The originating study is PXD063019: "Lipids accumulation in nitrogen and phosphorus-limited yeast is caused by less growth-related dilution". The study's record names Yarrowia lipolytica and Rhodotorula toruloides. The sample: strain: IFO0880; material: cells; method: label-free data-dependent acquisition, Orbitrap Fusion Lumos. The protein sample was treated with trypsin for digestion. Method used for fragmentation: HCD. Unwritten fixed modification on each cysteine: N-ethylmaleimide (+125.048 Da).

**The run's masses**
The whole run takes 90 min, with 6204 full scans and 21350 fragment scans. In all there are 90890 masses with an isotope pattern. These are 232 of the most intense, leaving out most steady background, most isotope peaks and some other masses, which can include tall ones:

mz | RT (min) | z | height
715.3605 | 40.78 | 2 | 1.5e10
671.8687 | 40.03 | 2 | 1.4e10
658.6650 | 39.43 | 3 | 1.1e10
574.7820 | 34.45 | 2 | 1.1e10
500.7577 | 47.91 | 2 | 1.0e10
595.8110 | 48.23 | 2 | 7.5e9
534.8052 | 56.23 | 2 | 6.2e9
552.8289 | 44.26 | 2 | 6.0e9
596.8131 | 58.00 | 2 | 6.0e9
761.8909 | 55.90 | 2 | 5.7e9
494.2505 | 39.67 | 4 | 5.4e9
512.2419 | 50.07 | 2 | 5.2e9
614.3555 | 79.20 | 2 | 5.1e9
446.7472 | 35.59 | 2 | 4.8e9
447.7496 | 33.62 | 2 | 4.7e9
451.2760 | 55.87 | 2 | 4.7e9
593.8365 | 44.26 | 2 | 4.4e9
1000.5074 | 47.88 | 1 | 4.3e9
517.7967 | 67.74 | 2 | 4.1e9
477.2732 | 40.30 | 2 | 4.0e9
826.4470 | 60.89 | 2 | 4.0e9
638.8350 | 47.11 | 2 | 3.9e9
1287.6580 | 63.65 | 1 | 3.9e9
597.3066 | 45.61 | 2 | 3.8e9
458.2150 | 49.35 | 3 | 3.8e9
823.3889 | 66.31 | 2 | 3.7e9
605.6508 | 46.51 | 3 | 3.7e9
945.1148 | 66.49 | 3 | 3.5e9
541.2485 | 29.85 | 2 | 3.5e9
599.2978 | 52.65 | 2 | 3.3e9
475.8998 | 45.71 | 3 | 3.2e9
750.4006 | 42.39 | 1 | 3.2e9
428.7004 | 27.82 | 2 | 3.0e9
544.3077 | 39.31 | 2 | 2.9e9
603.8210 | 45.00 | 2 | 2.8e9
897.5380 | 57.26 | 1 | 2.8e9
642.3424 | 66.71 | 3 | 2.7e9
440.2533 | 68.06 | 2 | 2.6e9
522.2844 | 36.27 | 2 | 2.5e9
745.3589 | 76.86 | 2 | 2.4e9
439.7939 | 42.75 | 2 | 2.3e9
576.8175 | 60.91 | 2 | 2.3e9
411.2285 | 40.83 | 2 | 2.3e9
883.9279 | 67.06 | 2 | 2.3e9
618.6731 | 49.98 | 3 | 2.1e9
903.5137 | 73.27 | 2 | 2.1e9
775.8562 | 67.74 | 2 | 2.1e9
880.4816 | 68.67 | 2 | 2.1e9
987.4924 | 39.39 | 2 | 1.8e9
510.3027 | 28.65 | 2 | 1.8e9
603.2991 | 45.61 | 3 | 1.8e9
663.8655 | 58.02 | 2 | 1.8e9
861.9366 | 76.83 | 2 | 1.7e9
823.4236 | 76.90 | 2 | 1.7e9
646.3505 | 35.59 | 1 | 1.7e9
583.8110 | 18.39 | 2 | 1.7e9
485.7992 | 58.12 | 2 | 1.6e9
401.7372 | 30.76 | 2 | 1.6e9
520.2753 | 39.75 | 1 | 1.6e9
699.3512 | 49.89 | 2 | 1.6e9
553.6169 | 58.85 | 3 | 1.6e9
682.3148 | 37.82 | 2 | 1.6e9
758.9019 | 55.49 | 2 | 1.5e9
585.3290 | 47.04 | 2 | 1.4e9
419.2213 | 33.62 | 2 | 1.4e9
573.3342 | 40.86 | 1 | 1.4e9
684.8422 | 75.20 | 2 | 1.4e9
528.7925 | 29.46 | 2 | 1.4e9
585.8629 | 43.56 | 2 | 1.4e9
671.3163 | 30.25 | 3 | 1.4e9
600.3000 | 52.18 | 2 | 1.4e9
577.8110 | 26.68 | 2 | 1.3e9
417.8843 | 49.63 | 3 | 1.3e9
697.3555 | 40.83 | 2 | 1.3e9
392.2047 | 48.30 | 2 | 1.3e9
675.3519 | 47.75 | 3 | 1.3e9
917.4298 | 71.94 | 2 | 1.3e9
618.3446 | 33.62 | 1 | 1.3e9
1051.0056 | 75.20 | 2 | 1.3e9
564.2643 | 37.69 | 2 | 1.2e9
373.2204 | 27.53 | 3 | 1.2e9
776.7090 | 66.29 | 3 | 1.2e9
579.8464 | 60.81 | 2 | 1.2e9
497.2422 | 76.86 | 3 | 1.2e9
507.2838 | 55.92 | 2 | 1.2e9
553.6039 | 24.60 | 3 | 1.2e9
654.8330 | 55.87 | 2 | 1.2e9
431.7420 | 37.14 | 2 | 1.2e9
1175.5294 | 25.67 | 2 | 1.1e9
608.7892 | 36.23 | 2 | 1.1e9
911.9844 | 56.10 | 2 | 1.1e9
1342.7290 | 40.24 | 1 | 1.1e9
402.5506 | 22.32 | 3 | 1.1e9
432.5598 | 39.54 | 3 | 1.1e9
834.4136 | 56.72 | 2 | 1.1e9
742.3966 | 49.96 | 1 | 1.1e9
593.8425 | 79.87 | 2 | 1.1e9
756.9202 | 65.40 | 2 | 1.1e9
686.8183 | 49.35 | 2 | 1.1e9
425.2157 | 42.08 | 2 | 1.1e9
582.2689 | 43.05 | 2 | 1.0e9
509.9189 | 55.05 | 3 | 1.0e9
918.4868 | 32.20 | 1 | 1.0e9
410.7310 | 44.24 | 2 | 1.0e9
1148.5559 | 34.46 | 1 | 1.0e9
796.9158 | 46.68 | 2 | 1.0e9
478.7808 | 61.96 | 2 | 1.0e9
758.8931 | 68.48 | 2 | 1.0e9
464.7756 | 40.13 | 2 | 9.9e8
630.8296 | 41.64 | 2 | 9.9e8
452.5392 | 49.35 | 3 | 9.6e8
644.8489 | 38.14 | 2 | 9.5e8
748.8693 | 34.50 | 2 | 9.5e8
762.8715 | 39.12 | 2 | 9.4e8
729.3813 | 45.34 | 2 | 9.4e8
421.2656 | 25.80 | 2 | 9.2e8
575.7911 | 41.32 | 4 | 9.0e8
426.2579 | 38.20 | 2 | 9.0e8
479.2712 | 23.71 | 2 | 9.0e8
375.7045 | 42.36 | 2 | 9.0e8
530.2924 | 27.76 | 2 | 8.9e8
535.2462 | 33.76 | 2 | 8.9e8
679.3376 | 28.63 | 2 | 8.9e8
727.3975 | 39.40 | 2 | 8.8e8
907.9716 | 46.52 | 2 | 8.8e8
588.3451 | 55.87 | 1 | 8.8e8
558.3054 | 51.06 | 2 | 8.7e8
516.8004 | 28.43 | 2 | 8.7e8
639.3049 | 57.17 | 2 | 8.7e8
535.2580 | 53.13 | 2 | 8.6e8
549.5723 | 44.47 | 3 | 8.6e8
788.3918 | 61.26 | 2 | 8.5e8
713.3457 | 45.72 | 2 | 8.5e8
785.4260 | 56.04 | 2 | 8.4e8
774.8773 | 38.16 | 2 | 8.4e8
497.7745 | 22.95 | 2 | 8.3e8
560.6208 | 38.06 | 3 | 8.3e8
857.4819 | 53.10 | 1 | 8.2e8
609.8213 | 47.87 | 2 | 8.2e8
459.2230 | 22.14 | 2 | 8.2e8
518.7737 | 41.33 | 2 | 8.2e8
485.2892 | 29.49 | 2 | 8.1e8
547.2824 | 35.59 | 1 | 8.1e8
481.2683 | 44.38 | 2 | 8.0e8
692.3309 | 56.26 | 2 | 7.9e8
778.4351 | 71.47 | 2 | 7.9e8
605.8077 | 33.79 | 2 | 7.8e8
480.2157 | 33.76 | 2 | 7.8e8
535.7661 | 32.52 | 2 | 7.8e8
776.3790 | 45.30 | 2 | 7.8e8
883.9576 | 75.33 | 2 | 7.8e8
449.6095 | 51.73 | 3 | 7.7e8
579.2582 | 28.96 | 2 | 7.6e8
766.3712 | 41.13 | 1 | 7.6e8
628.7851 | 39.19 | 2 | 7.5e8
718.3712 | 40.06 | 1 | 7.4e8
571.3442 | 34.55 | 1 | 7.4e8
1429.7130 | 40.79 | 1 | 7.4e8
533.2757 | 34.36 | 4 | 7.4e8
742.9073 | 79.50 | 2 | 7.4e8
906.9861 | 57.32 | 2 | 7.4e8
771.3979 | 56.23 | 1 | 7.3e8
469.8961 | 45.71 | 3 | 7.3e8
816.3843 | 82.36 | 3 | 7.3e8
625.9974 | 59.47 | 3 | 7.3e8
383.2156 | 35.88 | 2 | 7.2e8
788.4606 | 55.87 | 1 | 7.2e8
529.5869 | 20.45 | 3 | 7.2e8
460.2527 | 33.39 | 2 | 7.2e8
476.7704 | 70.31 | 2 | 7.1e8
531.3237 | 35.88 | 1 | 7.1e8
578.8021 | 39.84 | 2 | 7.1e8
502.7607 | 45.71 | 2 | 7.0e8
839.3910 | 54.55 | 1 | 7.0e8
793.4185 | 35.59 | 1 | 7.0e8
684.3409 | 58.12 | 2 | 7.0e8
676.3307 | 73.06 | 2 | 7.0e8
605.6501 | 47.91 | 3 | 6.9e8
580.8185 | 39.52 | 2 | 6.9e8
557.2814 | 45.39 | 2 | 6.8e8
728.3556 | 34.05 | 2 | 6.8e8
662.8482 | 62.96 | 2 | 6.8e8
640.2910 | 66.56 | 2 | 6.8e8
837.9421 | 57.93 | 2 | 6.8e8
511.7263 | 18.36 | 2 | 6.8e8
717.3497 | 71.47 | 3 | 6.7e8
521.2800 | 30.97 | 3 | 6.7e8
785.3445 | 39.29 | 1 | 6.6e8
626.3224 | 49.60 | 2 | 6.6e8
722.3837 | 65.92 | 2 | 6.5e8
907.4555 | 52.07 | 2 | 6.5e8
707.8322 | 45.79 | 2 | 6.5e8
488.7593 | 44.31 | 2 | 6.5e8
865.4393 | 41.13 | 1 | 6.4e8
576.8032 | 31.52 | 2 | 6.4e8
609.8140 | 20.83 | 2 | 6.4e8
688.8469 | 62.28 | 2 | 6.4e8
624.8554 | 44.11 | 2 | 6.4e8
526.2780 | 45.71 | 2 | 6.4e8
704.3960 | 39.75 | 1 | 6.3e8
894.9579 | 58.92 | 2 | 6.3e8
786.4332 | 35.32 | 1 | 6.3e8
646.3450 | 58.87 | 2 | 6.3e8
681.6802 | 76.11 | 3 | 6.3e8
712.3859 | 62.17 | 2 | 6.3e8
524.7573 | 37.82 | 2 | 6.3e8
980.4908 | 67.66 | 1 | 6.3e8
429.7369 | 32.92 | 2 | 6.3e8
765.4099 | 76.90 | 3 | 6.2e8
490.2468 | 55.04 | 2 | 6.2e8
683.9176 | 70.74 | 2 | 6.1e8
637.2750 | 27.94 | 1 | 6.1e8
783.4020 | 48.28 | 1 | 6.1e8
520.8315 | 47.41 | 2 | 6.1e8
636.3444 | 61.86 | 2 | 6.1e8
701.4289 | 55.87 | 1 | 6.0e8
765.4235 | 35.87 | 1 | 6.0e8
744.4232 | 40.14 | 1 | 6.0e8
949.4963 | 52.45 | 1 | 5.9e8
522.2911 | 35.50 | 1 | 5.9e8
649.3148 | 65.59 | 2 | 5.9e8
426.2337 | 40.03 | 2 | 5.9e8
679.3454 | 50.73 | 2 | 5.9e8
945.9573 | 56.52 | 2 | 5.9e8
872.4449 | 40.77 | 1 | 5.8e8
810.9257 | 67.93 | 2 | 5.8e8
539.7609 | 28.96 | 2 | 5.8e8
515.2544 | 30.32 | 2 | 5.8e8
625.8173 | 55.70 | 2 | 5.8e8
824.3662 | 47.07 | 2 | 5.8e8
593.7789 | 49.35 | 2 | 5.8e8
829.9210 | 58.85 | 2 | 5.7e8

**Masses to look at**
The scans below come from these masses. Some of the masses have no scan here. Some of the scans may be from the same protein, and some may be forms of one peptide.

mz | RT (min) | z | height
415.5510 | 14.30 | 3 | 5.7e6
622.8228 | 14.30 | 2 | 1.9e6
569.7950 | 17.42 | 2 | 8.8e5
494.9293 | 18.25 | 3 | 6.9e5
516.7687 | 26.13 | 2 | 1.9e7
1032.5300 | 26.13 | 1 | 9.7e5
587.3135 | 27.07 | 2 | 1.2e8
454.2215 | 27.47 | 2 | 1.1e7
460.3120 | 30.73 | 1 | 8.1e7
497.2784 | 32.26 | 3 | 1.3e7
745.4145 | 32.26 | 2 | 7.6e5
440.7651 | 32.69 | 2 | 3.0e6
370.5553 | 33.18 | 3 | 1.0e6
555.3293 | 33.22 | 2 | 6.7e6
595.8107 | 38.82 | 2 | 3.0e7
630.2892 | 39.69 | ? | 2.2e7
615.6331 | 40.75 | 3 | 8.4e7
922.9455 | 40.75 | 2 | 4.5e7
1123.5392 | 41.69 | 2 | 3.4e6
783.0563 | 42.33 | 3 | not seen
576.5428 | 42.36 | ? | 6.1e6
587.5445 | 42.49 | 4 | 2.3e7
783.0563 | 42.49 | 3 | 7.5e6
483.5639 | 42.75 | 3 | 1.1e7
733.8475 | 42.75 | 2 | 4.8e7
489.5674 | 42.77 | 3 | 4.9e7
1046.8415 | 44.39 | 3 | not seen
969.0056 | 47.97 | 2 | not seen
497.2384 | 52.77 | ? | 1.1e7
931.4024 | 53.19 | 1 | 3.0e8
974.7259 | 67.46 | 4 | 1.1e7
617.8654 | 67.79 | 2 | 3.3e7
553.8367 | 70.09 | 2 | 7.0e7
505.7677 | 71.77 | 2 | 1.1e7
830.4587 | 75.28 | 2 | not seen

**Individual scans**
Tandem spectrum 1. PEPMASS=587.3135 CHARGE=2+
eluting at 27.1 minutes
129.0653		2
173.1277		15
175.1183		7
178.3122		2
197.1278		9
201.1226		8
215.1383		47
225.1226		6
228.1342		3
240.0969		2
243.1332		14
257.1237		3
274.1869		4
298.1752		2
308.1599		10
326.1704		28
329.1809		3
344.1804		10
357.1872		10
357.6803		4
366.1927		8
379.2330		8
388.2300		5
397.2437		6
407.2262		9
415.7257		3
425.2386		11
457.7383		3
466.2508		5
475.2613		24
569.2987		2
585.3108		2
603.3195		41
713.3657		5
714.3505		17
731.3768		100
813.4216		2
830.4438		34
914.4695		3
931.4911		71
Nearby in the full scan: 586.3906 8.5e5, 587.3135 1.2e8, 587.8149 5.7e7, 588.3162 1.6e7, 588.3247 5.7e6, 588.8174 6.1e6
Identified fragments:
y1 +R	175.12
y2 +V	274.19
y3 +N	388.23
y4 +S	475.26
y5 +Q	603.32
y6 +Q	731.38
y6++	366.19
y7 +V	830.44
y7++	415.73
y8 +T	931.49
y8++	466.25
b2 +EI	243.13
b3 +T	344.18
y5-H2O	585.31
y6-H2O	713.37
y6-NH3	714.35
y6-H2O++	357.19
y6-NH3++	357.68
y7-NH3	813.42
y8-NH3	914.47
y8-NH3++	457.74
b2-H2O	225.12
b3-H2O	326.17
b4-H2O	425.24
a2	215.14
int. TV-CO	173.13
int. TV	201.12
int. VQ	228.13
int. QQ	257.12
int. TVQ	329.18
Top candidate: EITVQQSNVR - confident

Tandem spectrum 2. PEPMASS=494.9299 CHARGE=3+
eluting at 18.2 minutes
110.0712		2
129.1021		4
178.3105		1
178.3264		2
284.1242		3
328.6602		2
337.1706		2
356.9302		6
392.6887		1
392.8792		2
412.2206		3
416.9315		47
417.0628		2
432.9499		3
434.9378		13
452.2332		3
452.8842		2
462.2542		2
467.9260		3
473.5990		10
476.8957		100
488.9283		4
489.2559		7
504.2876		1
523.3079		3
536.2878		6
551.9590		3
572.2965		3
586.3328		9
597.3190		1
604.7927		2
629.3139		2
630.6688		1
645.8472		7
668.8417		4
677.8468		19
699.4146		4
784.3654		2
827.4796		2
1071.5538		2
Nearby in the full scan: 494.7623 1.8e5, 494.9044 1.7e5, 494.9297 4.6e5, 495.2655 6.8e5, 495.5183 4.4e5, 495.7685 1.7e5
Identified fragments:
y5	586.33
y6 +L	699.41
y7 +Q	827.48
y9 +PM[Oxidation]	1071.55
y9++	536.29
y11++ +GE	629.31
y12++ +P	677.85
y12+++	452.23
b4	412.22
b6++ +PM[Oxidation]	328.66
b7 +Q	784.37
b7++	392.69
b12++	668.84
y1-H2O	129.10
y9-CH4SO++	504.29
y11-CH4SO++	597.32
y12-CH4SO++	645.85
precursor-CH4SO+++	473.60
precursor-H2O+++	488.93
precursor-NH3+++	489.26
int. PGE	284.12
Top candidate: KPGEPM[Oxidation]QLARPDK - fairly confident

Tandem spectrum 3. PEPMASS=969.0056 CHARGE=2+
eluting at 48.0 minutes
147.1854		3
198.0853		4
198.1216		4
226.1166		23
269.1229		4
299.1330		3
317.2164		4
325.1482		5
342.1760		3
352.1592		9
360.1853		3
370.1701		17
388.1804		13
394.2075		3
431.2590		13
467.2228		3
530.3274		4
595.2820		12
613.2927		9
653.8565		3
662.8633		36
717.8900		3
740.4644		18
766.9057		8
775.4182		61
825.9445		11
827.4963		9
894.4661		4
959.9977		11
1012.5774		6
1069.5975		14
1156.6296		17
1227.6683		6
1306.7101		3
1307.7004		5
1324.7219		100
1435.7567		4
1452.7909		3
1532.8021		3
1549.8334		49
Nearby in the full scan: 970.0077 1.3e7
Identified fragments:
y3 +GLK	317.22
y4 +N	431.26
y5 +V	530.33
y7 +PL	740.46
y8 +S	827.50
y10 +GQ	1012.58
y11 +G	1069.60
y12 +S	1156.63
y13 +A	1227.67
y14 +P	1324.72
y14++	662.86
y15 +Q	1452.79
y16 +P	1549.83
y16++	775.42
y17++ +T	825.94
b5	388.18
b7 +PQ	613.29
y14-H2O	1306.71
y14-NH3	1307.70
y14-H2O++	653.86
y15-NH3	1435.76
y15-H2O++	717.89
y16-NH3	1532.80
y16-NH3++	766.91
b3-H2O	198.09
b4-H2O	269.12
b5-H2O	370.17
b6-H2O	467.22
b7-H2O	595.28
a5	360.19
precursor-H2O++	960.00
int. PQ-CO	198.12
int. PQ	226.12
int. PQPA	394.21
Top candidate: AGSATPQPASGGQSPLVNGLK - confident

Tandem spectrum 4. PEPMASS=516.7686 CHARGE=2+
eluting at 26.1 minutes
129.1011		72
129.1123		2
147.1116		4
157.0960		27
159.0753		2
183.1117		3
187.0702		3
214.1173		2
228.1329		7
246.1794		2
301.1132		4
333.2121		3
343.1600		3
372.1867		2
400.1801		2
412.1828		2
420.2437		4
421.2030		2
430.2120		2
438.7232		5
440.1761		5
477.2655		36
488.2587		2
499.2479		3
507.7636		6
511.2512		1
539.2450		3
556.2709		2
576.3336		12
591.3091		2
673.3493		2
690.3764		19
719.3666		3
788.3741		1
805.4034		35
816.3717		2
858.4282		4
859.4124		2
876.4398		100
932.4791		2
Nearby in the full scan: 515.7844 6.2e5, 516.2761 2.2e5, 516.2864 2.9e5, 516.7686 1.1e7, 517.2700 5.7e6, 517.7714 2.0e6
Identified fragments:
y1 +K	147.11
y2 +V	246.18
y3 +S	333.21
y4 +S	420.24
y5 +G	477.27
y6 +V	576.33
y7 +N	690.38
y8 +D	805.40
y9 +A	876.44
y9++	438.72
y10++ +V	488.26
b2 +GV	157.10
b3 +A	228.13
b4 +D	343.16
b6 +NV	556.27
y7-NH3	673.35
y8-NH3	788.37
y9-H2O	858.43
y9-NH3	859.41
y9-NH3++	430.21
b5-NH3	440.18
b6-NH3	539.25
a2	129.10
precursor-H2O++	507.76
int. AD-CO	159.08
int. AD	187.07
int. ADN	301.11
int. VADN	400.18
Top candidate: GVADNVGSSVK - confident
Probable second peptide in the scan: VGGVQDSTIR, charge 2, m/z 516.28; its peaks: b3 214.12, y5 591.31, y6 719.37, y9 932.48

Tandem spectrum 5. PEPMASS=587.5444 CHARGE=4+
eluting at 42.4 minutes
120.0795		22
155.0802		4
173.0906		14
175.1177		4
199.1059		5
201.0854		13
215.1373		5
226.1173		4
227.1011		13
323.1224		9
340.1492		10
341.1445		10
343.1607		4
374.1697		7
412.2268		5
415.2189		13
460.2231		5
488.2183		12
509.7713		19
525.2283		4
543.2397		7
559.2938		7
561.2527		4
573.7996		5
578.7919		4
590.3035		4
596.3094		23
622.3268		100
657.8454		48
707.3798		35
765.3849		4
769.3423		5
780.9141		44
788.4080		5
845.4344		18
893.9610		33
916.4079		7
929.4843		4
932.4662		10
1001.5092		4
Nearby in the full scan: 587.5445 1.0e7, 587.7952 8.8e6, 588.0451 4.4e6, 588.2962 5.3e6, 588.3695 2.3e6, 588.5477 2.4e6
Identified fragments:
y1 +R	175.12
y6	765.38
y8++ +PR	509.77
y9++ +Q	573.80
y10++ +P	622.33
y10+++	415.22
y11++ +A	657.85
y12++ +V	707.38
y13++ +F	780.91
y14++ +E	845.43
y15++ +P	893.96
y15+++	596.31
y16++ +A	929.48
b2 +AE	201.09
b6	561.25
y8-NH3	1001.51
b6-H2O	543.24
b8-H2O	769.34
b9-H2O	916.41
a2	173.09
int. PE-CO	199.11
int. PQ	226.12
int. PE	227.10
int. PEF	374.17
imm. F	120.08
Top candidate: AETSTAPEFVAPQPRPPMHQR - confident

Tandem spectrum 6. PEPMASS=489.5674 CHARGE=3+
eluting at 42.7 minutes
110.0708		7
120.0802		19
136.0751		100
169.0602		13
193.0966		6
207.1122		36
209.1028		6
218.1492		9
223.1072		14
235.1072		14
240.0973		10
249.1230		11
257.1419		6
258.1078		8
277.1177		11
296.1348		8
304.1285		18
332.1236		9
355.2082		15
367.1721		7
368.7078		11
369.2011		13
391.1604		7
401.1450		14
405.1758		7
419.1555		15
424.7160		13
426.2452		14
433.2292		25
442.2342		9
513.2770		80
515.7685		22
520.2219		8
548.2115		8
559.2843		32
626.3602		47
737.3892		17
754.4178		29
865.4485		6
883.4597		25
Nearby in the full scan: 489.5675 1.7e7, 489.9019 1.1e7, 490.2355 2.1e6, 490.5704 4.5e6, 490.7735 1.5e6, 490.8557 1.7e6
Identified fragments:
y2 +AK	218.15
y3 +H	355.21
y4 +A	426.25
y5 +S	513.28
y5++	257.14
y6 +I	626.36
y7 +Q	754.42
y8 +E	883.46
y8++	442.23
y9++ +F	515.77
y10++ +S	559.28
y7-NH3	737.39
y7-H2O++	368.71
y7-NH3++	369.20
y8-H2O	865.45
y8-H2O++	433.23
b2-H2O	169.06
b3-H2O	332.12
b4-H2O	419.16
int. SF-CO	207.11
int. AH	209.10
int. SF	235.11
int. EQ-H2O	240.10
int. FE-CO	249.12
int. EQ	258.11
int. FE	277.12
int. SAH	296.13
int. SAHA	367.17
int. FEQ	405.18
imm. H	110.07
imm. F	120.08
imm. Y	136.08
Top candidate: EGYSFEQISAHAK - confident

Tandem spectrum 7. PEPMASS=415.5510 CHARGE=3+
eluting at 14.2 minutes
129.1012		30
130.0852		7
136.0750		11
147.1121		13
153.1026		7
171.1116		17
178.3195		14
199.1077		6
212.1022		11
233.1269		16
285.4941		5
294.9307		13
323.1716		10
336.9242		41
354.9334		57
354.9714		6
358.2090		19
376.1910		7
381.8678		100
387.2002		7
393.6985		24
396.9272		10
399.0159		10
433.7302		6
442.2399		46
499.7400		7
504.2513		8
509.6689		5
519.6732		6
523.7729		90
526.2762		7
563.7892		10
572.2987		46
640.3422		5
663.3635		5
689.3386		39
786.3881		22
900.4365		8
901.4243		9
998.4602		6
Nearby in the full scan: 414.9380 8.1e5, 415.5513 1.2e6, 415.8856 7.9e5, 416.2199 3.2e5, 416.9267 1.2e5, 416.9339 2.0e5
Identified fragments:
y1 +K	147.11
y3 +PN	358.21
y6 +PAN	640.34
y8++ +SR	442.24
y9++ +Y	523.77
y10++ +P	572.30
y10+++	381.87
b2 +TP	199.11
b7++	387.20
y1-H2O	129.10
y1-NH3	130.09
y8-NH3++	433.73
y10-NH3++	563.79
a2	171.11
imm. Y	136.08
Top candidate: TPYSRPANPNK - fairly confident

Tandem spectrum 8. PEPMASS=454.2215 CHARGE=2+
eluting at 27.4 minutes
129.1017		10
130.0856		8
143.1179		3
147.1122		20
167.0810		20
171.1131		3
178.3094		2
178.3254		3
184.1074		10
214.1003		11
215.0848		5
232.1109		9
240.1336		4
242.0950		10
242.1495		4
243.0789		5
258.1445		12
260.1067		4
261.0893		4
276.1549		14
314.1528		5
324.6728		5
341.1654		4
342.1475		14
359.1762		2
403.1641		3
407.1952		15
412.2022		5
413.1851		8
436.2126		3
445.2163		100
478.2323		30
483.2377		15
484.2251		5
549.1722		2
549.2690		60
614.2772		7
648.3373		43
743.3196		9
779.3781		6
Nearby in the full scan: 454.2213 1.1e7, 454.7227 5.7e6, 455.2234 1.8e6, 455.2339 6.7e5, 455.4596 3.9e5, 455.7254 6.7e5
Identified fragments:
y1 +K	147.11
y2 +E	276.15
y3 +M	407.20
y4 +A	478.23
y5 +A	549.27
y6 +V	648.34
y6++	324.67
y7 +M	779.38
b2 +QM	260.11
b3 +V	359.18
y1-H2O	129.10
y1-NH3	130.09
y2-H2O	258.14
b2-H2O	242.10
b2-NH3	243.08
b3-H2O	341.17
b3-NH3	342.15
b4-H2O	412.20
b4-NH3	413.19
b5-H2O	483.24
b5-NH3	484.23
b6-H2O	614.28
b7-H2O	743.32
a2	232.11
precursor-H2O++	445.22
int. VA-CO	143.12
int. VA	171.11
int. VAA	242.15
int. ME	261.09
int. AAME	403.16
Top candidate: QMVAAMEK - confident

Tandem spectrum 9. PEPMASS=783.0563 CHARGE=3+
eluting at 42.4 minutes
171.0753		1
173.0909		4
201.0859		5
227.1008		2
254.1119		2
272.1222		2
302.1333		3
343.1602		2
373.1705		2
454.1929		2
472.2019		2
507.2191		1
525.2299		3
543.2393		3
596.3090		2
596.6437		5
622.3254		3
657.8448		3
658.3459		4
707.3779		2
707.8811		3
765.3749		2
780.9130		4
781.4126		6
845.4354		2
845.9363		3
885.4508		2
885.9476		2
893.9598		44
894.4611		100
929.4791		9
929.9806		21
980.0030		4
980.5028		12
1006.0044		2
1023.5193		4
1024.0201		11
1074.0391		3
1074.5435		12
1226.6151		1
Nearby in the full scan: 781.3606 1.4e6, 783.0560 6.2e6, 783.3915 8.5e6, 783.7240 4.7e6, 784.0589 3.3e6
Same neutral mass as scan 5, at another charge and at about the same time. Shared peaks include that scan's y6, y10++, y11++, y12++, y13++, y14++, y15++ and y16++.
Identified fragments:
y6	765.37
y10++	622.33
y11++ +A	657.84
y12++ +V	707.38
y13++ +F	780.91
y14++ +E	845.44
y15++ +P	893.96
y16++ +A	929.48
y17++ +T	980.00
y18++ +S	1023.52
y19++ +T	1074.04
b2 +AE	201.09
b3 +T	302.13
y10-NH3	1226.62
y15-NH3++	885.45
b5-H2O	472.20
b6-H2O	543.24
a2	173.09
y11++ iso1	658.35
y12++ iso1	707.88
y13++ iso1	781.41
y14++ iso1	845.94
y15-NH3++ iso1	885.95
Top candidate: AETSTAPEFVAPQPRPPMHQR - confident

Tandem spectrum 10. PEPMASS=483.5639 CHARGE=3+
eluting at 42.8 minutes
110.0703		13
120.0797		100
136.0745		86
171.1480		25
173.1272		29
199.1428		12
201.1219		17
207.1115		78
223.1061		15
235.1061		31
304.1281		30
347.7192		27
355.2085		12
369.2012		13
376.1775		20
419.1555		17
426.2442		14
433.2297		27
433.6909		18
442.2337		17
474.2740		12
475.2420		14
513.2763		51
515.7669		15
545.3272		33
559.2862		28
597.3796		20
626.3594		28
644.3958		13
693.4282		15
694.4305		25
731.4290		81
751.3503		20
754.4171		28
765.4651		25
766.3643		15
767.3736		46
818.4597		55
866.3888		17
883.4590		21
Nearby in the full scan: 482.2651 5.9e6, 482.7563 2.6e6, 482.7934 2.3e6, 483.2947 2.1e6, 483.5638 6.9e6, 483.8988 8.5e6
Against scan 6, this peptide measures about 18.01 Da lighter. Recurring here: that scan's y4, y5, y6, y7, y8, y8++, y9++ and y10++.
Identified fragments:
y3 +HAK	355.21
y4 +A	426.24
y5 +S	513.28
y6 +I	626.36
y7 +Q	754.42
y8 +E	883.46
y8++	442.23
y9++ +F	515.77
y10++ +S	559.29
b4	419.16
y2-NH3	201.12
y7-NH3++	369.20
y8-H2O++	433.23
a3	304.13
int. SF-CO	207.11
int. SF	235.11
imm. H	110.07
imm. F	120.08
imm. Y	136.07
Top candidate: [Glu->pyro-Glu]-EGYSFEQISAHAK - leaning

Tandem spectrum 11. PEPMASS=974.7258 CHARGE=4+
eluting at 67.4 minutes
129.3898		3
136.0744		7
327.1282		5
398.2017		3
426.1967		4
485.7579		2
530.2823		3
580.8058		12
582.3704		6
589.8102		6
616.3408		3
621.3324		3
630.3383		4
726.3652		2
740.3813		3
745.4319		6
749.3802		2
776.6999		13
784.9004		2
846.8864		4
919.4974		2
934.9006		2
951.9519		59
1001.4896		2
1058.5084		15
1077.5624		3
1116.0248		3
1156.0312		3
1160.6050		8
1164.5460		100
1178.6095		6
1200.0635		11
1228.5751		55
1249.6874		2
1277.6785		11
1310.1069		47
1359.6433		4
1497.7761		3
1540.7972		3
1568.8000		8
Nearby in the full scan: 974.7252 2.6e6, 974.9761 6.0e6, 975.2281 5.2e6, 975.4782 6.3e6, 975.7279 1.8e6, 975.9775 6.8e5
Identified fragments:
y14++	846.89
y16++ +PI	951.95
y17++ +V	1001.49
y18++ +N	1058.51
y19++ +D	1116.02
y20++ +P	1164.55
y20+++	776.70
y21++ +A	1200.06
y22++ +G	1228.58
y23++ +Y	1310.11
y24++ +V	1359.64
b5	582.37
b6 +Y	745.43
b8 +SS	919.50
b10 +SA	1077.56
b11 +T	1178.61
b11++	589.81
b12 +V	1277.68
b14 +YG	1497.78
b14++	749.38
b15 +A	1568.80
b15++	784.90
y20-NH3++	1156.03
b10-H2O++	530.28
b11-H2O	1160.61
b11-H2O++	580.81
b12-H2O++	630.34
b14-H2O++	740.38
a12	1249.69
a15	1540.80
int. PDN	327.13
int. PDNV	426.20
imm. Y	136.07
Top candidate: VRNLVYSSSATVYGAPDNVPISESSPLRPESCYGR - fairly confident

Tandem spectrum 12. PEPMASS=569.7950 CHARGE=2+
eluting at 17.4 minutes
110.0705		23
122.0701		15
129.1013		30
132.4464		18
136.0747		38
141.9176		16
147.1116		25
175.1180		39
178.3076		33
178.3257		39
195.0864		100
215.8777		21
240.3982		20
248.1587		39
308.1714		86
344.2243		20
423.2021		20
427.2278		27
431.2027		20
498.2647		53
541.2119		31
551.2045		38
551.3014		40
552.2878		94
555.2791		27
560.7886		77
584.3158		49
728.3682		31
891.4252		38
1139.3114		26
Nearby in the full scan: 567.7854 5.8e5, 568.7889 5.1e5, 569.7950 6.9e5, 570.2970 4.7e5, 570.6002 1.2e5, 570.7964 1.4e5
Identified fragments:
y1 +K	147.11
y2 +T	248.16
y4 +SY	498.26
y5 +G	555.28
b5	584.32
b7 +GS	728.37
b8 +Y	891.43
y1-H2O	129.10
precursor-H2O++	560.79
imm. Y	136.07
Top candidate: RAQLDGSYTK - fairly confident

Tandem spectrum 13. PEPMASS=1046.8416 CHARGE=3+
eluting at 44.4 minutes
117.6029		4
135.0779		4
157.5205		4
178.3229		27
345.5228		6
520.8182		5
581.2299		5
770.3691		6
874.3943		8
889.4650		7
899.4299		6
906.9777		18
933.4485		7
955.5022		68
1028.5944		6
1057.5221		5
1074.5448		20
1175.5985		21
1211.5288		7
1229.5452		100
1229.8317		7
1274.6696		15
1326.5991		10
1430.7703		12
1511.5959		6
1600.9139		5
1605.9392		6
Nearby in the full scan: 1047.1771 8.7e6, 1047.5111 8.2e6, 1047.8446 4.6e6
Identified fragments:
y9	889.47
y11 +GQ	1074.54
y12 +T	1175.60
y13 +V	1274.67
y15 +GV	1430.77
y19++	906.98
y20++ +P	955.50
b8	770.37
b9 +E	899.43
b13	1229.55
b14 +P	1326.60
y11-NH3	1057.52
b13-H2O	1211.53
b19-H2O++	874.39
Top candidate: REPSTAGAEGTGDPPPSTGVVTGQTEAEAAAVK - fairly confident

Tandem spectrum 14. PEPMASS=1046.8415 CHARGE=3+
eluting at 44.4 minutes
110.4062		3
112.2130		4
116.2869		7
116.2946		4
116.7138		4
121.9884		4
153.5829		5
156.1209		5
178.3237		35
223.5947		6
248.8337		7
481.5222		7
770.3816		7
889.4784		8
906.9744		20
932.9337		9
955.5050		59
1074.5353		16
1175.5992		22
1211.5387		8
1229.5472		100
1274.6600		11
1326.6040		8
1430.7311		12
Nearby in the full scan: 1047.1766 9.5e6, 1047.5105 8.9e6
The same precursor as scan 13 and at about the same time. Recurring here: scan 13's b13, b14, y9, y11, y12, y13, y19++ and y20++.
Identified fragments:
y9	889.48
y11 +GQ	1074.54
y12 +T	1175.60
y13 +V	1274.66
y15 +GV	1430.73
y19++	906.97
y20++ +P	955.51
b8	770.38
b13	1229.55
b14 +P	1326.60
b20++	932.93
b13-H2O	1211.54
Top candidate: REPSTAGAEGTGDPPPSTGVVTGQTEAEAAAVK - fairly confident

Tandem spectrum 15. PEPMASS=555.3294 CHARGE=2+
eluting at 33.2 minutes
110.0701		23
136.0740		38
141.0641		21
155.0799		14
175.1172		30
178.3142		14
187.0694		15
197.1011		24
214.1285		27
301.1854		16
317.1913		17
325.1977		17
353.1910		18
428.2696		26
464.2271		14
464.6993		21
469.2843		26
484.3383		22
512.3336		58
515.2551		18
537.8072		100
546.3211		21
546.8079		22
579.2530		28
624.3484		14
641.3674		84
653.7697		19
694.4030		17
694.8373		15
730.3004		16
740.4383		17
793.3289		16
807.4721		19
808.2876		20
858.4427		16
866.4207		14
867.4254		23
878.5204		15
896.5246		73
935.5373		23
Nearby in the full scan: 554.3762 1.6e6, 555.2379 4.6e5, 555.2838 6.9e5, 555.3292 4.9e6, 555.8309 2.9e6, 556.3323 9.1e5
Identified fragments:
y1 +R	175.12
y7	641.37
y8 +V	740.44
y10 +GV	896.52
b2 +GR	214.13
b5 +GVV	469.28
b8 +PAG	694.40
b9 +L	807.47
b10 +A	878.52
b11 +G	935.54
y7-NH3	624.35
b2-NH3	197.10
b4-NH3	353.19
precursor-H2O++	546.32
precursor-NH3++	546.81
Top candidate: GRGVVPAGLAGR - confident

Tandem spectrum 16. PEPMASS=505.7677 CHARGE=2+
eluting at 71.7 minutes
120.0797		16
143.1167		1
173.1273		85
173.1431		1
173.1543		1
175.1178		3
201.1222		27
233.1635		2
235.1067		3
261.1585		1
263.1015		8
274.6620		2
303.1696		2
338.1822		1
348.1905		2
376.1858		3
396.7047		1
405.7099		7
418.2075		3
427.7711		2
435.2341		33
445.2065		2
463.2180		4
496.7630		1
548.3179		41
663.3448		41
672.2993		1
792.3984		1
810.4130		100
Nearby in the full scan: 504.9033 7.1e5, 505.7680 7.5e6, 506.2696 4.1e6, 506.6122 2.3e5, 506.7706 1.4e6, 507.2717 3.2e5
Identified fragments:
y1 +R	175.12
y2 +Y	338.18
y3 +P	435.23
y4 +L	548.32
y4++	274.66
y5 +D	663.34
y6 +F	810.41
y6++	405.71
b2 +SL	201.12
b3 +F	348.19
b4 +D	463.22
y3-NH3	418.21
y6-H2O	792.40
y6-H2O++	396.70
b4-H2O	445.21
a2	173.13
precursor-H2O++	496.76
int. LF-CO	233.16
int. FD-CO	235.11
int. LF	261.16
int. FD	263.10
int. LFD	376.19
imm. F	120.08
Top candidate: SLFDLPYR - confident

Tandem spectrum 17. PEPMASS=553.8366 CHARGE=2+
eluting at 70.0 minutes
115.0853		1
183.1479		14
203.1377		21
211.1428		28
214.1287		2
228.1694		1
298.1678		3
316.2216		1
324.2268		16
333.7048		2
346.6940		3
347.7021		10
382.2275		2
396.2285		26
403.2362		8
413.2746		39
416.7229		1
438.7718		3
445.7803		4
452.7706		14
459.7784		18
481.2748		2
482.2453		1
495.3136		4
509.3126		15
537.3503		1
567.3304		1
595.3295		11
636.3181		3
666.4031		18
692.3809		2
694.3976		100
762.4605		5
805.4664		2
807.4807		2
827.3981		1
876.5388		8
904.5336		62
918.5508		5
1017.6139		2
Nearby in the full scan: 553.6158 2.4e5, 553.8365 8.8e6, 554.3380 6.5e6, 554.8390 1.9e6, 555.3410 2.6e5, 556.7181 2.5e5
Identified fragments:
y2 +LA	203.14
y3 +L	316.22
y4 +P	413.27
b2 +GR	214.13
b5 +PGN	482.25
b6 +L	595.33
b6++	298.17
b7 +V	694.40
b7++	347.70
b8++ +P	396.23
b9 +L	904.53
b9++	452.77
b10 +L	1017.61
b10++	509.31
a6	567.33
a7	666.40
a9	876.54
int. PL-CO	183.15
int. PL	211.14
int. PLL	324.23
int. PGNLV	481.27
Top candidate: GRPGNLVPLLA - confident

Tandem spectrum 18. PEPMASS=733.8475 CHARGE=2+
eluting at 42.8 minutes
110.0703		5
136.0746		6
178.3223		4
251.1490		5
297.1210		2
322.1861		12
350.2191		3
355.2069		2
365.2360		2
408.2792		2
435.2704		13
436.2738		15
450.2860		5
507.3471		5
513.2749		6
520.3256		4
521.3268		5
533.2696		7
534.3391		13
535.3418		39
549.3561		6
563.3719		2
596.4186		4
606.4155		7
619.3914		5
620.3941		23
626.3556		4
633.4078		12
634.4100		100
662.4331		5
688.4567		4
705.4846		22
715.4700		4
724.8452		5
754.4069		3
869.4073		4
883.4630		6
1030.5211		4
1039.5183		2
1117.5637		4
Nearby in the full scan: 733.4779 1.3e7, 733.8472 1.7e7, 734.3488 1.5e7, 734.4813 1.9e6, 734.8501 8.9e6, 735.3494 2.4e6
The same neutral mass as scan 6, at another charge and at about the same time. Shared peaks include that scan's y3, y5, y6, y7 and y8.
Identified fragments:
y3 +HAK	355.21
y5 +SA	513.27
y6 +I	626.36
y7 +Q	754.41
y8 +E	883.46
y9 +F	1030.52
y10 +S	1117.56
precursor-H2O++	724.85
imm. H	110.07
imm. Y	136.07
Top candidate: EGYSFEQISAHAK - fairly confident

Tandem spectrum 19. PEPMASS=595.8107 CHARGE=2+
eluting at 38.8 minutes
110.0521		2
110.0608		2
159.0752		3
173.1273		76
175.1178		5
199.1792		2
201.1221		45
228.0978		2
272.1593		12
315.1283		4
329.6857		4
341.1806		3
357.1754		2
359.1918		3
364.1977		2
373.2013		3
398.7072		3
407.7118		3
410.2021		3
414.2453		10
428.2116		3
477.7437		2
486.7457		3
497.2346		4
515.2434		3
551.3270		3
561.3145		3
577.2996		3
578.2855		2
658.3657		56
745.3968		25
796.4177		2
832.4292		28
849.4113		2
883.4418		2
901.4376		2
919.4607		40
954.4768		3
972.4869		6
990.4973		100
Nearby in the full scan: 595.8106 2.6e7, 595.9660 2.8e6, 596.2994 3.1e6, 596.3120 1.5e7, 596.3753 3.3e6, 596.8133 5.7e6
Identified fragments:
y1 +R	175.12
y4 +PAA	414.25
y5 +F	561.31
y6 +P	658.37
y6++	329.69
y7 +S	745.40
y7++	373.20
y8 +S	832.43
y9 +S	919.46
y10 +A	990.50
b2 +TV	201.12
b3 +A	272.16
b4 +S	359.19
y7-H2O++	364.20
y8-H2O++	407.71
y10-H2O	972.49
y10-H2O++	486.75
b4-H2O	341.18
b5-H2O	428.21
b6-H2O	515.24
a2	173.13
int. AS	159.08
Top candidate: TVASSSPFPAAR - confident

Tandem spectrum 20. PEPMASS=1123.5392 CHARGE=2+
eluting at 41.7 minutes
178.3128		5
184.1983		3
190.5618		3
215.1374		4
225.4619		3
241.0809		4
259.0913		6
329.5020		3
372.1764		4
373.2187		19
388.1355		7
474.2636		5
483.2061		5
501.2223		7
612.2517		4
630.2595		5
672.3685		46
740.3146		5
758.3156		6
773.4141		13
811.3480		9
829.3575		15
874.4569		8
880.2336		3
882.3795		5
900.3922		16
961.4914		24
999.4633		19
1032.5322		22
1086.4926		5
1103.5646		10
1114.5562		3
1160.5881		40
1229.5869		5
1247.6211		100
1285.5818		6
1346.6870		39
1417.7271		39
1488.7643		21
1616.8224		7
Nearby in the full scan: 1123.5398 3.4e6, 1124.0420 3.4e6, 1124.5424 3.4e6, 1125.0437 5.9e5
Identified fragments:
y3 +PTR	373.22
y4 +T	474.26
y6 +PT	672.37
y7 +T	773.41
y8 +T	874.46
y9 +S	961.49
y10 +A	1032.53
y11 +A	1103.56
y12 +G	1160.59
y13 +S	1247.62
y14 +V	1346.69
y15 +A	1417.73
y16 +A	1488.76
y17 +Q	1616.82
b3 +EIE	372.18
b4 +E	501.22
b5 +E	630.26
b6 +Q	758.32
b7 +A	829.36
b8 +A	900.39
b9 +V	999.46
b10 +S	1086.49
b13 +GAA	1285.58
b4-H2O	483.21
b5-H2O	612.25
b6-H2O	740.31
b7-H2O	811.35
b8-H2O	882.38
a2	215.14
int. EE-H2O	241.08
int. EE	259.09
int. EEE	388.14
Top candidate: EIEEEQAAVSGAASTTPTTPTR - fairly confident

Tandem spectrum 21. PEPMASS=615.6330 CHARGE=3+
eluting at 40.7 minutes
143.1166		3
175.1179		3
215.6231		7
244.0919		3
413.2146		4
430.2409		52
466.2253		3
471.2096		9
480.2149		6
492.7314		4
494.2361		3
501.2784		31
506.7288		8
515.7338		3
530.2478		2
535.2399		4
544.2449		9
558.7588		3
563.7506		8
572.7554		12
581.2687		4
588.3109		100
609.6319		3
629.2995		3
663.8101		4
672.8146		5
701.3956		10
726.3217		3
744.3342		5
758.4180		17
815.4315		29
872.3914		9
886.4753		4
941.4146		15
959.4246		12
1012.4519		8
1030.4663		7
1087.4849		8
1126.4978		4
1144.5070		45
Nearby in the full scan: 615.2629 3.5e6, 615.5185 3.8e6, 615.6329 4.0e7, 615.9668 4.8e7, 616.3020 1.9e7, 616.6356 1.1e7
Identified fragments:
y1 +R	175.12
y4 +PSA	430.24
y4++	215.62
y5 +A	501.28
y6 +S	588.31
y7 +L	701.40
y8 +G	758.42
y9 +G	815.43
y10 +A	886.48
b2 +DQ	244.09
b4 +LH	494.24
b5 +S	581.27
b6 +Y	744.33
b8 +AG	872.39
b9 +S	959.42
b9++	480.21
b10 +A	1030.47
b10++	515.73
b11 +G	1087.48
b11++	544.24
b12 +G	1144.51
b12++	572.76
b13++ +L	629.30
b14++ +S	672.81
y4-NH3	413.21
b6-H2O	726.32
b9-H2O	941.41
b9-H2O++	471.21
b10-H2O	1012.45
b10-H2O++	506.73
b11-H2O++	535.24
b12-H2O	1126.50
b12-H2O++	563.75
b14-H2O++	663.81
precursor-H2O+++	609.63
Top candidate: DQLHSYAGSAGGLSAPSAR - confident

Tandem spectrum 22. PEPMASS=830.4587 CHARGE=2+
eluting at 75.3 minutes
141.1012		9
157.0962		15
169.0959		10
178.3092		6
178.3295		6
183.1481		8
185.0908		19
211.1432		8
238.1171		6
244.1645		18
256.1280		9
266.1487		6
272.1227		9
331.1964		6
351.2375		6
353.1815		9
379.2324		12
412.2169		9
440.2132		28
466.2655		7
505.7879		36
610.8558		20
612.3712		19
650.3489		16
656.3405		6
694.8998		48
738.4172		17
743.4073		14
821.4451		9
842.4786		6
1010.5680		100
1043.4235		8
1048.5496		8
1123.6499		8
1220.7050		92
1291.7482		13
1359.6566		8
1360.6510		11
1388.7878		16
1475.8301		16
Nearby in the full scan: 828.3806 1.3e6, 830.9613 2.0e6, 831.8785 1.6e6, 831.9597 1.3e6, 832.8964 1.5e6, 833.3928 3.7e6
Identified fragments:
y2 +PK	244.16
y3 +S	331.20
y6 +PAL	612.37
y7 +M	743.41
y8 +V	842.48
y10 +PA	1010.57
y10++	505.79
y11 +L	1123.65
y12 +P	1220.71
y12++	610.86
y13 +A	1291.75
y14 +P	1388.79
y14++	694.90
y15 +S	1475.83
y15++	738.42
b2 +SP	185.09
b3 +S	272.12
b5 +PA	440.21
b7 +PL	650.35
b11	1048.55
a2	157.10
a5	412.22
precursor-H2O++	821.45
int. PA-CO	141.10
int. PA	169.10
int. PL-CO	183.15
int. PL	211.14
int. SPA-H2O	238.12
int. SPA	256.13
int. PAP	266.15
int. PSPA	353.18
int. PAPL	379.23
int. PALSP	466.27
Top candidate: SPSPAPLPAVMPALSPK - confident

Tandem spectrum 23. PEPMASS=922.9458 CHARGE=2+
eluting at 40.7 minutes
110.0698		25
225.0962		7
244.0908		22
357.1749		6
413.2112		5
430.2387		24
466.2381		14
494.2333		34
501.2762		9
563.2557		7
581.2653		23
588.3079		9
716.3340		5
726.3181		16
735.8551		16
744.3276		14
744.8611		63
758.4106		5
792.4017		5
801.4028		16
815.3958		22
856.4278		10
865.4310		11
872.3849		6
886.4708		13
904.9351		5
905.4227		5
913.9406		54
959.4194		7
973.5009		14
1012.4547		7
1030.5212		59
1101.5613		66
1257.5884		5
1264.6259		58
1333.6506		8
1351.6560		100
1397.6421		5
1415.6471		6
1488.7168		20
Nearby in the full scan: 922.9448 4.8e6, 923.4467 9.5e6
Same neutral mass as scan 21, in a different charge state and at about the same time. The peaks in common include scan 21's b6, b8, b9, y4, y5, y6, y8 and y10.
Identified fragments:
y4	430.24
y5 +A	501.28
y6 +S	588.31
y8 +GL	758.41
y10 +AG	886.47
y11 +S	973.50
y12 +G	1030.52
y13 +A	1101.56
y14 +Y	1264.63
y15 +S	1351.66
y16 +H	1488.72
y16++	744.86
y17++ +L	801.40
y18++ +Q	865.43
b2 +DQ	244.09
b3 +L	357.17
b4 +H	494.23
b5 +S	581.27
b6 +Y	744.33
b8 +AG	872.38
b9 +S	959.42
b13	1257.59
b15 +SA	1415.65
y4-NH3	413.21
y15-H2O	1333.65
y16-H2O++	735.86
y17-H2O++	792.40
y18-H2O++	856.43
b5-H2O	563.26
b6-H2O	726.32
b15-H2O	1397.64
a4	466.24
a6	716.33
precursor-H2O++	913.94
int. HS	225.10
imm. H	110.07
Top candidate: DQLHSYAGSAGGLSAPSAR - confident

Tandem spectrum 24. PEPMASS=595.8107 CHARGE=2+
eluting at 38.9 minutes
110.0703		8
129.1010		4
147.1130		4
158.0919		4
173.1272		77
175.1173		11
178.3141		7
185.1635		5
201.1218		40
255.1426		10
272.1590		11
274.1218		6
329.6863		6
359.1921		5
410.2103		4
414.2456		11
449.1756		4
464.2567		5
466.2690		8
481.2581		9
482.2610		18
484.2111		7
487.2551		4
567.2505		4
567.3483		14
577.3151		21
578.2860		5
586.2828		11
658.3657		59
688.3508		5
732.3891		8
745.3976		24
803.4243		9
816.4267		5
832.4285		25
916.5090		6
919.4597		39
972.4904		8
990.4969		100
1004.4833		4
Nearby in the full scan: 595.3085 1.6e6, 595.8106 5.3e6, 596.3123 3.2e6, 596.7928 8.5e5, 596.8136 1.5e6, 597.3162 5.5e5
Same precursor as scan 19 and at about the same time. Shared peaks include scan 19's y1, y4, y6, y6++, y7, y8, y9 and y10.
Identified fragments:
y1 +R	175.12
y4 +PAA	414.25
y6 +PF	658.37
y6++	329.69
y7 +S	745.40
y8 +S	832.43
y9 +S	919.46
y10 +A	990.50
b2 +TV	201.12
b3 +A	272.16
b4 +S	359.19
y1-NH3	158.09
y10-H2O	972.49
a2	173.13
Top candidate: TVASSSPFPAAR - confident

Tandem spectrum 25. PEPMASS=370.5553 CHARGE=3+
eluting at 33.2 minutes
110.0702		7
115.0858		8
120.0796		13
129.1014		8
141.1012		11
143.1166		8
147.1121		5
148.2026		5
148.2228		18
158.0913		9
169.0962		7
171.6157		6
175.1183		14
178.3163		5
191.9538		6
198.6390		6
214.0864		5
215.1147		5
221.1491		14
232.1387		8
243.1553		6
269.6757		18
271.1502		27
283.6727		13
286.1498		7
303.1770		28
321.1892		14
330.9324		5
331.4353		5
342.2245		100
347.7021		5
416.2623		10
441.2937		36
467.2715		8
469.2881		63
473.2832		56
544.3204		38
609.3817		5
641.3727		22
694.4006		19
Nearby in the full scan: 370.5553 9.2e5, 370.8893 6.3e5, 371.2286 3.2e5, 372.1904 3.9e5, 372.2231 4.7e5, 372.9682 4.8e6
The same neutral mass as scan 15, at another charge and at about the same time. Shared peaks include that scan's b5, b8, y1 and y7.
Identified fragments:
y1 +R	175.12
y2 +G	232.14
y3 +A	303.18
y4 +L	416.26
y5 +G	473.28
y6 +A	544.32
y7 +P	641.37
y7++	321.19
b3 +GRG	271.15
b5 +VV	469.29
b6++ +P	283.67
b8 +AG	694.40
b8++	347.70
y1-NH3	158.09
y2-NH3	215.11
y3-NH3	286.15
a3	243.16
a5	441.29
int. PA-CO	141.10
int. PA	169.10
Top candidate: GRGVVPAGLAGR - confident

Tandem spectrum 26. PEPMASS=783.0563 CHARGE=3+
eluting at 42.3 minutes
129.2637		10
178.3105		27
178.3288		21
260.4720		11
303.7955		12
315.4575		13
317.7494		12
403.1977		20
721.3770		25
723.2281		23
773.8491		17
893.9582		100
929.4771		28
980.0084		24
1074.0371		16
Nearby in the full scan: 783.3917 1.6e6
The same precursor as scan 9 and at about the same time. Shared peaks include that scan's y15++, y16++, y17++ and y19++.
Identified fragments:
y15++	893.96
y16++ +A	929.48
y17++ +T	980.01
y19++ +TS	1074.04
Top candidate: AETSTAPEFVAPQPRPPMHQR - tentative

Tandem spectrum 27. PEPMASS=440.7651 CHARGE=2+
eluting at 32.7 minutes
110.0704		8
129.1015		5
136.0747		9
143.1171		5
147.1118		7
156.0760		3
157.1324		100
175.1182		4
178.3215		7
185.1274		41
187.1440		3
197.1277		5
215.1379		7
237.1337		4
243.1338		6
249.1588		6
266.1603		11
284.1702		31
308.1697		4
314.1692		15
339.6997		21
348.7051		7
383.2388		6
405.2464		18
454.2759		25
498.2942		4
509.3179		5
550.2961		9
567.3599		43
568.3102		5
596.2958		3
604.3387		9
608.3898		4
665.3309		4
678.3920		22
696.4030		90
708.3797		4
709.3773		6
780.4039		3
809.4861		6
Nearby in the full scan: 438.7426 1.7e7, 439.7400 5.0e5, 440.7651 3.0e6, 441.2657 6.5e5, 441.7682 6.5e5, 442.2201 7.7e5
Identified fragments:
y1 +K	147.11
y2 +H	284.17
y3 +V	383.24
y4 +A	454.28
y5 +I	567.36
y6 +E	696.40
y6++	348.71
y7 +L	809.49
y7++	405.25
b2 +AL	185.13
b3 +E	314.17
b5 +IA	498.29
y1-H2O	129.10
y2-H2O	266.16
y6-H2O	678.39
y6-H2O++	339.70
a2	157.13
int. LE-CO	215.14
int. VH	237.13
int. LE	243.13
int. AVH	308.17
imm. H	110.07
Top candidate: ALEIAVHK - confident

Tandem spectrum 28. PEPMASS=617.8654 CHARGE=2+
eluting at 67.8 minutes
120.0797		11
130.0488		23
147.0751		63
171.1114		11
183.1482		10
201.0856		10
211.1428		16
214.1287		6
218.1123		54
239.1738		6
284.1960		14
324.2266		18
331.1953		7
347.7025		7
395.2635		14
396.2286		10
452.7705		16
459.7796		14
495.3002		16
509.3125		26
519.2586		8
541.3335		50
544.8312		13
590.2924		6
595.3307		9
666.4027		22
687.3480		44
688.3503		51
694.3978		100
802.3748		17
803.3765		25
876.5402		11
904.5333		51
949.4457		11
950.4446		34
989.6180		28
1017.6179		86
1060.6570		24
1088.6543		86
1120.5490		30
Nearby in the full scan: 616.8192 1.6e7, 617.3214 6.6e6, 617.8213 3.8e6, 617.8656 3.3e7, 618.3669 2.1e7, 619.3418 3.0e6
Compared with scan 17, the neutral mass is about 128.06 Da heavier. The peaks in common include scan 17's b6, b7, b7++, b8++, b9, b9++, b10 and b10++. Moved by the same mass: scan 17's y2 to 331.20 (y3 here), y4 to 541.33 (y5 here).
Identified fragments:
y1 +Q	147.08
y2 +A	218.11
y3 +L	331.20
y5 +PL	541.33
b2 +GR	214.13
b6	595.33
b7 +V	694.40
b7++	347.70
b8++ +P	396.23
b9 +L	904.53
b9++	452.77
b10 +L	1017.62
b10++	509.31
b11 +A	1088.65
b11++	544.83
y1-NH3	130.05
y2-NH3	201.09
a7	666.40
a9	876.54
a10	989.62
a11	1060.66
int. PL-CO	183.15
int. PL	211.14
int. PLL	324.23
int. PLLA	395.26
Top candidate: GRPGNLVPLLAQ - confident

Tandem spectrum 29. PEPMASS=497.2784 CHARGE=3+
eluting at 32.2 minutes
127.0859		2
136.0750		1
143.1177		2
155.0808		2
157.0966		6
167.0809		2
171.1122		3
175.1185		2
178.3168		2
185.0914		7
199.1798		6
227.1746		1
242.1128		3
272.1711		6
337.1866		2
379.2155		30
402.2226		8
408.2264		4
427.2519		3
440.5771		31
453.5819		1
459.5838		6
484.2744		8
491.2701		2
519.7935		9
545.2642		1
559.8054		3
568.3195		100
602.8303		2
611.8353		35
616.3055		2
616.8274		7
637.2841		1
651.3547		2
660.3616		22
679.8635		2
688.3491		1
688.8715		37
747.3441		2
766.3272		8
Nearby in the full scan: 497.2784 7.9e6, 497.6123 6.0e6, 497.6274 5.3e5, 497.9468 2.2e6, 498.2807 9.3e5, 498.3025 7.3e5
Identified fragments:
y1 +R	175.12
y8++	427.25
y9++ +N	484.27
y10++ +A	519.79
y11++ +P	568.32
y12++ +S	611.84
y12+++	408.23
y13++ +P	660.36
y13+++	440.58
y14++ +G	688.87
y14+++	459.58
b2 +LG	171.11
y11-NH3++	559.81
y12-H2O++	602.83
y13-H2O++	651.35
y14-H2O++	679.86
b4-H2O	337.19
a2	143.12
precursor-H2O+++	491.27
int. GP-CO	127.09
int. GP	155.08
int. PS-CO	157.10
int. PS-H2O	167.08
int. PS	185.09
int. GPS	242.11
Top candidate: LGPSPANGPSARPLR - confident

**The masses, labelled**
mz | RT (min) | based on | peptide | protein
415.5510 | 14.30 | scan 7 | TPYSRPANPNK | L domain-like protein (A0A2T0AHP6)
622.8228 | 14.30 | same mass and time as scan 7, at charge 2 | TPYSRPANPNK | L domain-like protein (A0A2T0AHP6)
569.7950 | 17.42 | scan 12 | RAQLDGSYTK | Putative cytoplasm protein (A0A0K3CE33)
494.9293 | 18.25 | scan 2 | KPGEPM[Oxidation]QLARPDK | Peptide hydrolase (A0A0K3CM66)
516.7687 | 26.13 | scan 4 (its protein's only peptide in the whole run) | GVADNVGSSVK | Senescence-associated protein-domain containing protein (A0A2T0A3J0) (rests on one peptide)
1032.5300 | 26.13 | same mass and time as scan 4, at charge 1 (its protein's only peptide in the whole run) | GVADNVGSSVK | Senescence-associated protein-domain containing protein (A0A2T0A3J0) (rests on one peptide)
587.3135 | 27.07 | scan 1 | EITVQQSNVR | E3 ubiquitin protein ligase (A0A0K3CCP3)
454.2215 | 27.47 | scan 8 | QMVAAMEK | UDP-glucose 4-epimerase (A0A0K3C7N3)
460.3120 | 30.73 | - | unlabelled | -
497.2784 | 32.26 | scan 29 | LGPSPANGPSARPLR | CAF1B/HIR1 beta-propeller domain-containing protein (A0A2T0A1S0)
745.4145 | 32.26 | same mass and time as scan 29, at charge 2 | LGPSPANGPSARPLR | CAF1B/HIR1 beta-propeller domain-containing protein (A0A2T0A1S0)
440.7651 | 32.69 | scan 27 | ALEIAVHK | UDP-glucose 4-epimerase (A0A0K3C7N3)
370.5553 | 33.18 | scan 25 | GRGVVPAGLAGR | Putative cytoplasm protein (A0A0K3CE33)
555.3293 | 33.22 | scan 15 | GRGVVPAGLAGR | Putative cytoplasm protein (A0A0K3CE33)
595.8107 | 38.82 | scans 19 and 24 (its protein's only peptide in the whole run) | TVASSSPFPAAR | HMG box domain-containing protein (A0A2T0AA86) (rests on one peptide)
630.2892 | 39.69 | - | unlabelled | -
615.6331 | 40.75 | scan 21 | DQLHSYAGSAGGLSAPSAR | E3 ubiquitin protein ligase (A0A0K3CCP3)
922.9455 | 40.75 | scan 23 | DQLHSYAGSAGGLSAPSAR | E3 ubiquitin protein ligase (A0A0K3CCP3)
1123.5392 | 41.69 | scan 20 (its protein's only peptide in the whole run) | EIEEEQAAVSGAASTTPTTPTR | F-box domain-containing protein (A0A2S9ZYX9) (rests on one peptide)
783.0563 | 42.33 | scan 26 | AETSTAPEFVAPQPRPPMHQR (uncertain) | CAF1B/HIR1 beta-propeller domain-containing protein (A0A2T0A1S0), if the peptide is right
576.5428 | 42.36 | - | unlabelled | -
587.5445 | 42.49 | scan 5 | AETSTAPEFVAPQPRPPMHQR | CAF1B/HIR1 beta-propeller domain-containing protein (A0A2T0A1S0)
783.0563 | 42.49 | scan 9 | AETSTAPEFVAPQPRPPMHQR | CAF1B/HIR1 beta-propeller domain-containing protein (A0A2T0A1S0)
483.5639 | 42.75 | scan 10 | [Glu->pyro-Glu]-EGYSFEQISAHAK (uncertain) | Peptide hydrolase (A0A0K3CM66), if the peptide is right
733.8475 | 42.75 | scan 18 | EGYSFEQISAHAK | Peptide hydrolase (A0A0K3CM66)
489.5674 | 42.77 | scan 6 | EGYSFEQISAHAK | Peptide hydrolase (A0A0K3CM66)
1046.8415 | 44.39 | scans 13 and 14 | REPSTAGAEGTGDPPPSTGVVTGQTEAEAAAVK | E3 ubiquitin protein ligase (A0A0K3CCP3)
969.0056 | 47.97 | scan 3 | AGSATPQPASGGQSPLVNGLK | E3 ubiquitin protein ligase (A0A0K3CCP3)
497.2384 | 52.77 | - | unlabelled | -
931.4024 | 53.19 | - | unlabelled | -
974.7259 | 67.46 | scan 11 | VRNLVYSSSATVYGAPDNVPISESSPLRPESCYGR | UDP-glucose 4-epimerase (A0A0K3C7N3)
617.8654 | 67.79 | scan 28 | GRPGNLVPLLAQ | UDP-glucose 4-epimerase (A0A0K3C7N3)
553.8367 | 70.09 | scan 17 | GRPGNLVPLLA | UDP-glucose 4-epimerase (A0A0K3C7N3)
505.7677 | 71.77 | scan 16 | SLFDLPYR | CAF1B/HIR1 beta-propeller domain-containing protein (A0A2T0A1S0)
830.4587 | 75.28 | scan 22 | SPSPAPLPAVMPALSPK | CAF1B/HIR1 beta-propeller domain-containing protein (A0A2T0A1S0)

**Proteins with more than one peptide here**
- Scans 1, 3, 13, 14, 21 and 23: 4 peptides of E3 ubiquitin protein ligase (FGENESH: predicted gene_3.617, A0A0K3CCP3). These scans cover residues 257-310, 539-557 and 717-726 of its 879 residues.
- Scans 2, 6 and 18: 2 peptides of Peptide hydrolase (FGENESH: predicted gene_10.253, A0A0K3CM66). These scans cover residues 349-361 and 429-441 of its 456 residues. Scan 10 may belong here too.
- Scans 5, 9, 16, 22 and 29: 4 peptides of CAF1B/HIR1 beta-propeller domain-containing protein (AAT19DRAFT_10067, A0A2T0A1S0). These scans cover residues 319-339, 434-465 and 692-699 of its 880 residues. Scan 26 may belong here too.
- Scans 8, 11, 17, 27 and 28: 5 peptides of UDP-glucose 4-epimerase (FGENESH: predicted gene_1.533, A0A0K3C7N3). These scans cover residues 69-76, 140-174, 218-229 and 311-318 of its 380 residues.
- Scans 12, 15 and 25: 2 peptides of Putative cytoplasm protein (FGENESH: predicted gene_5.238, A0A0K3CE33). These scans cover residues 495-504 and 633-644 of its 767 residues.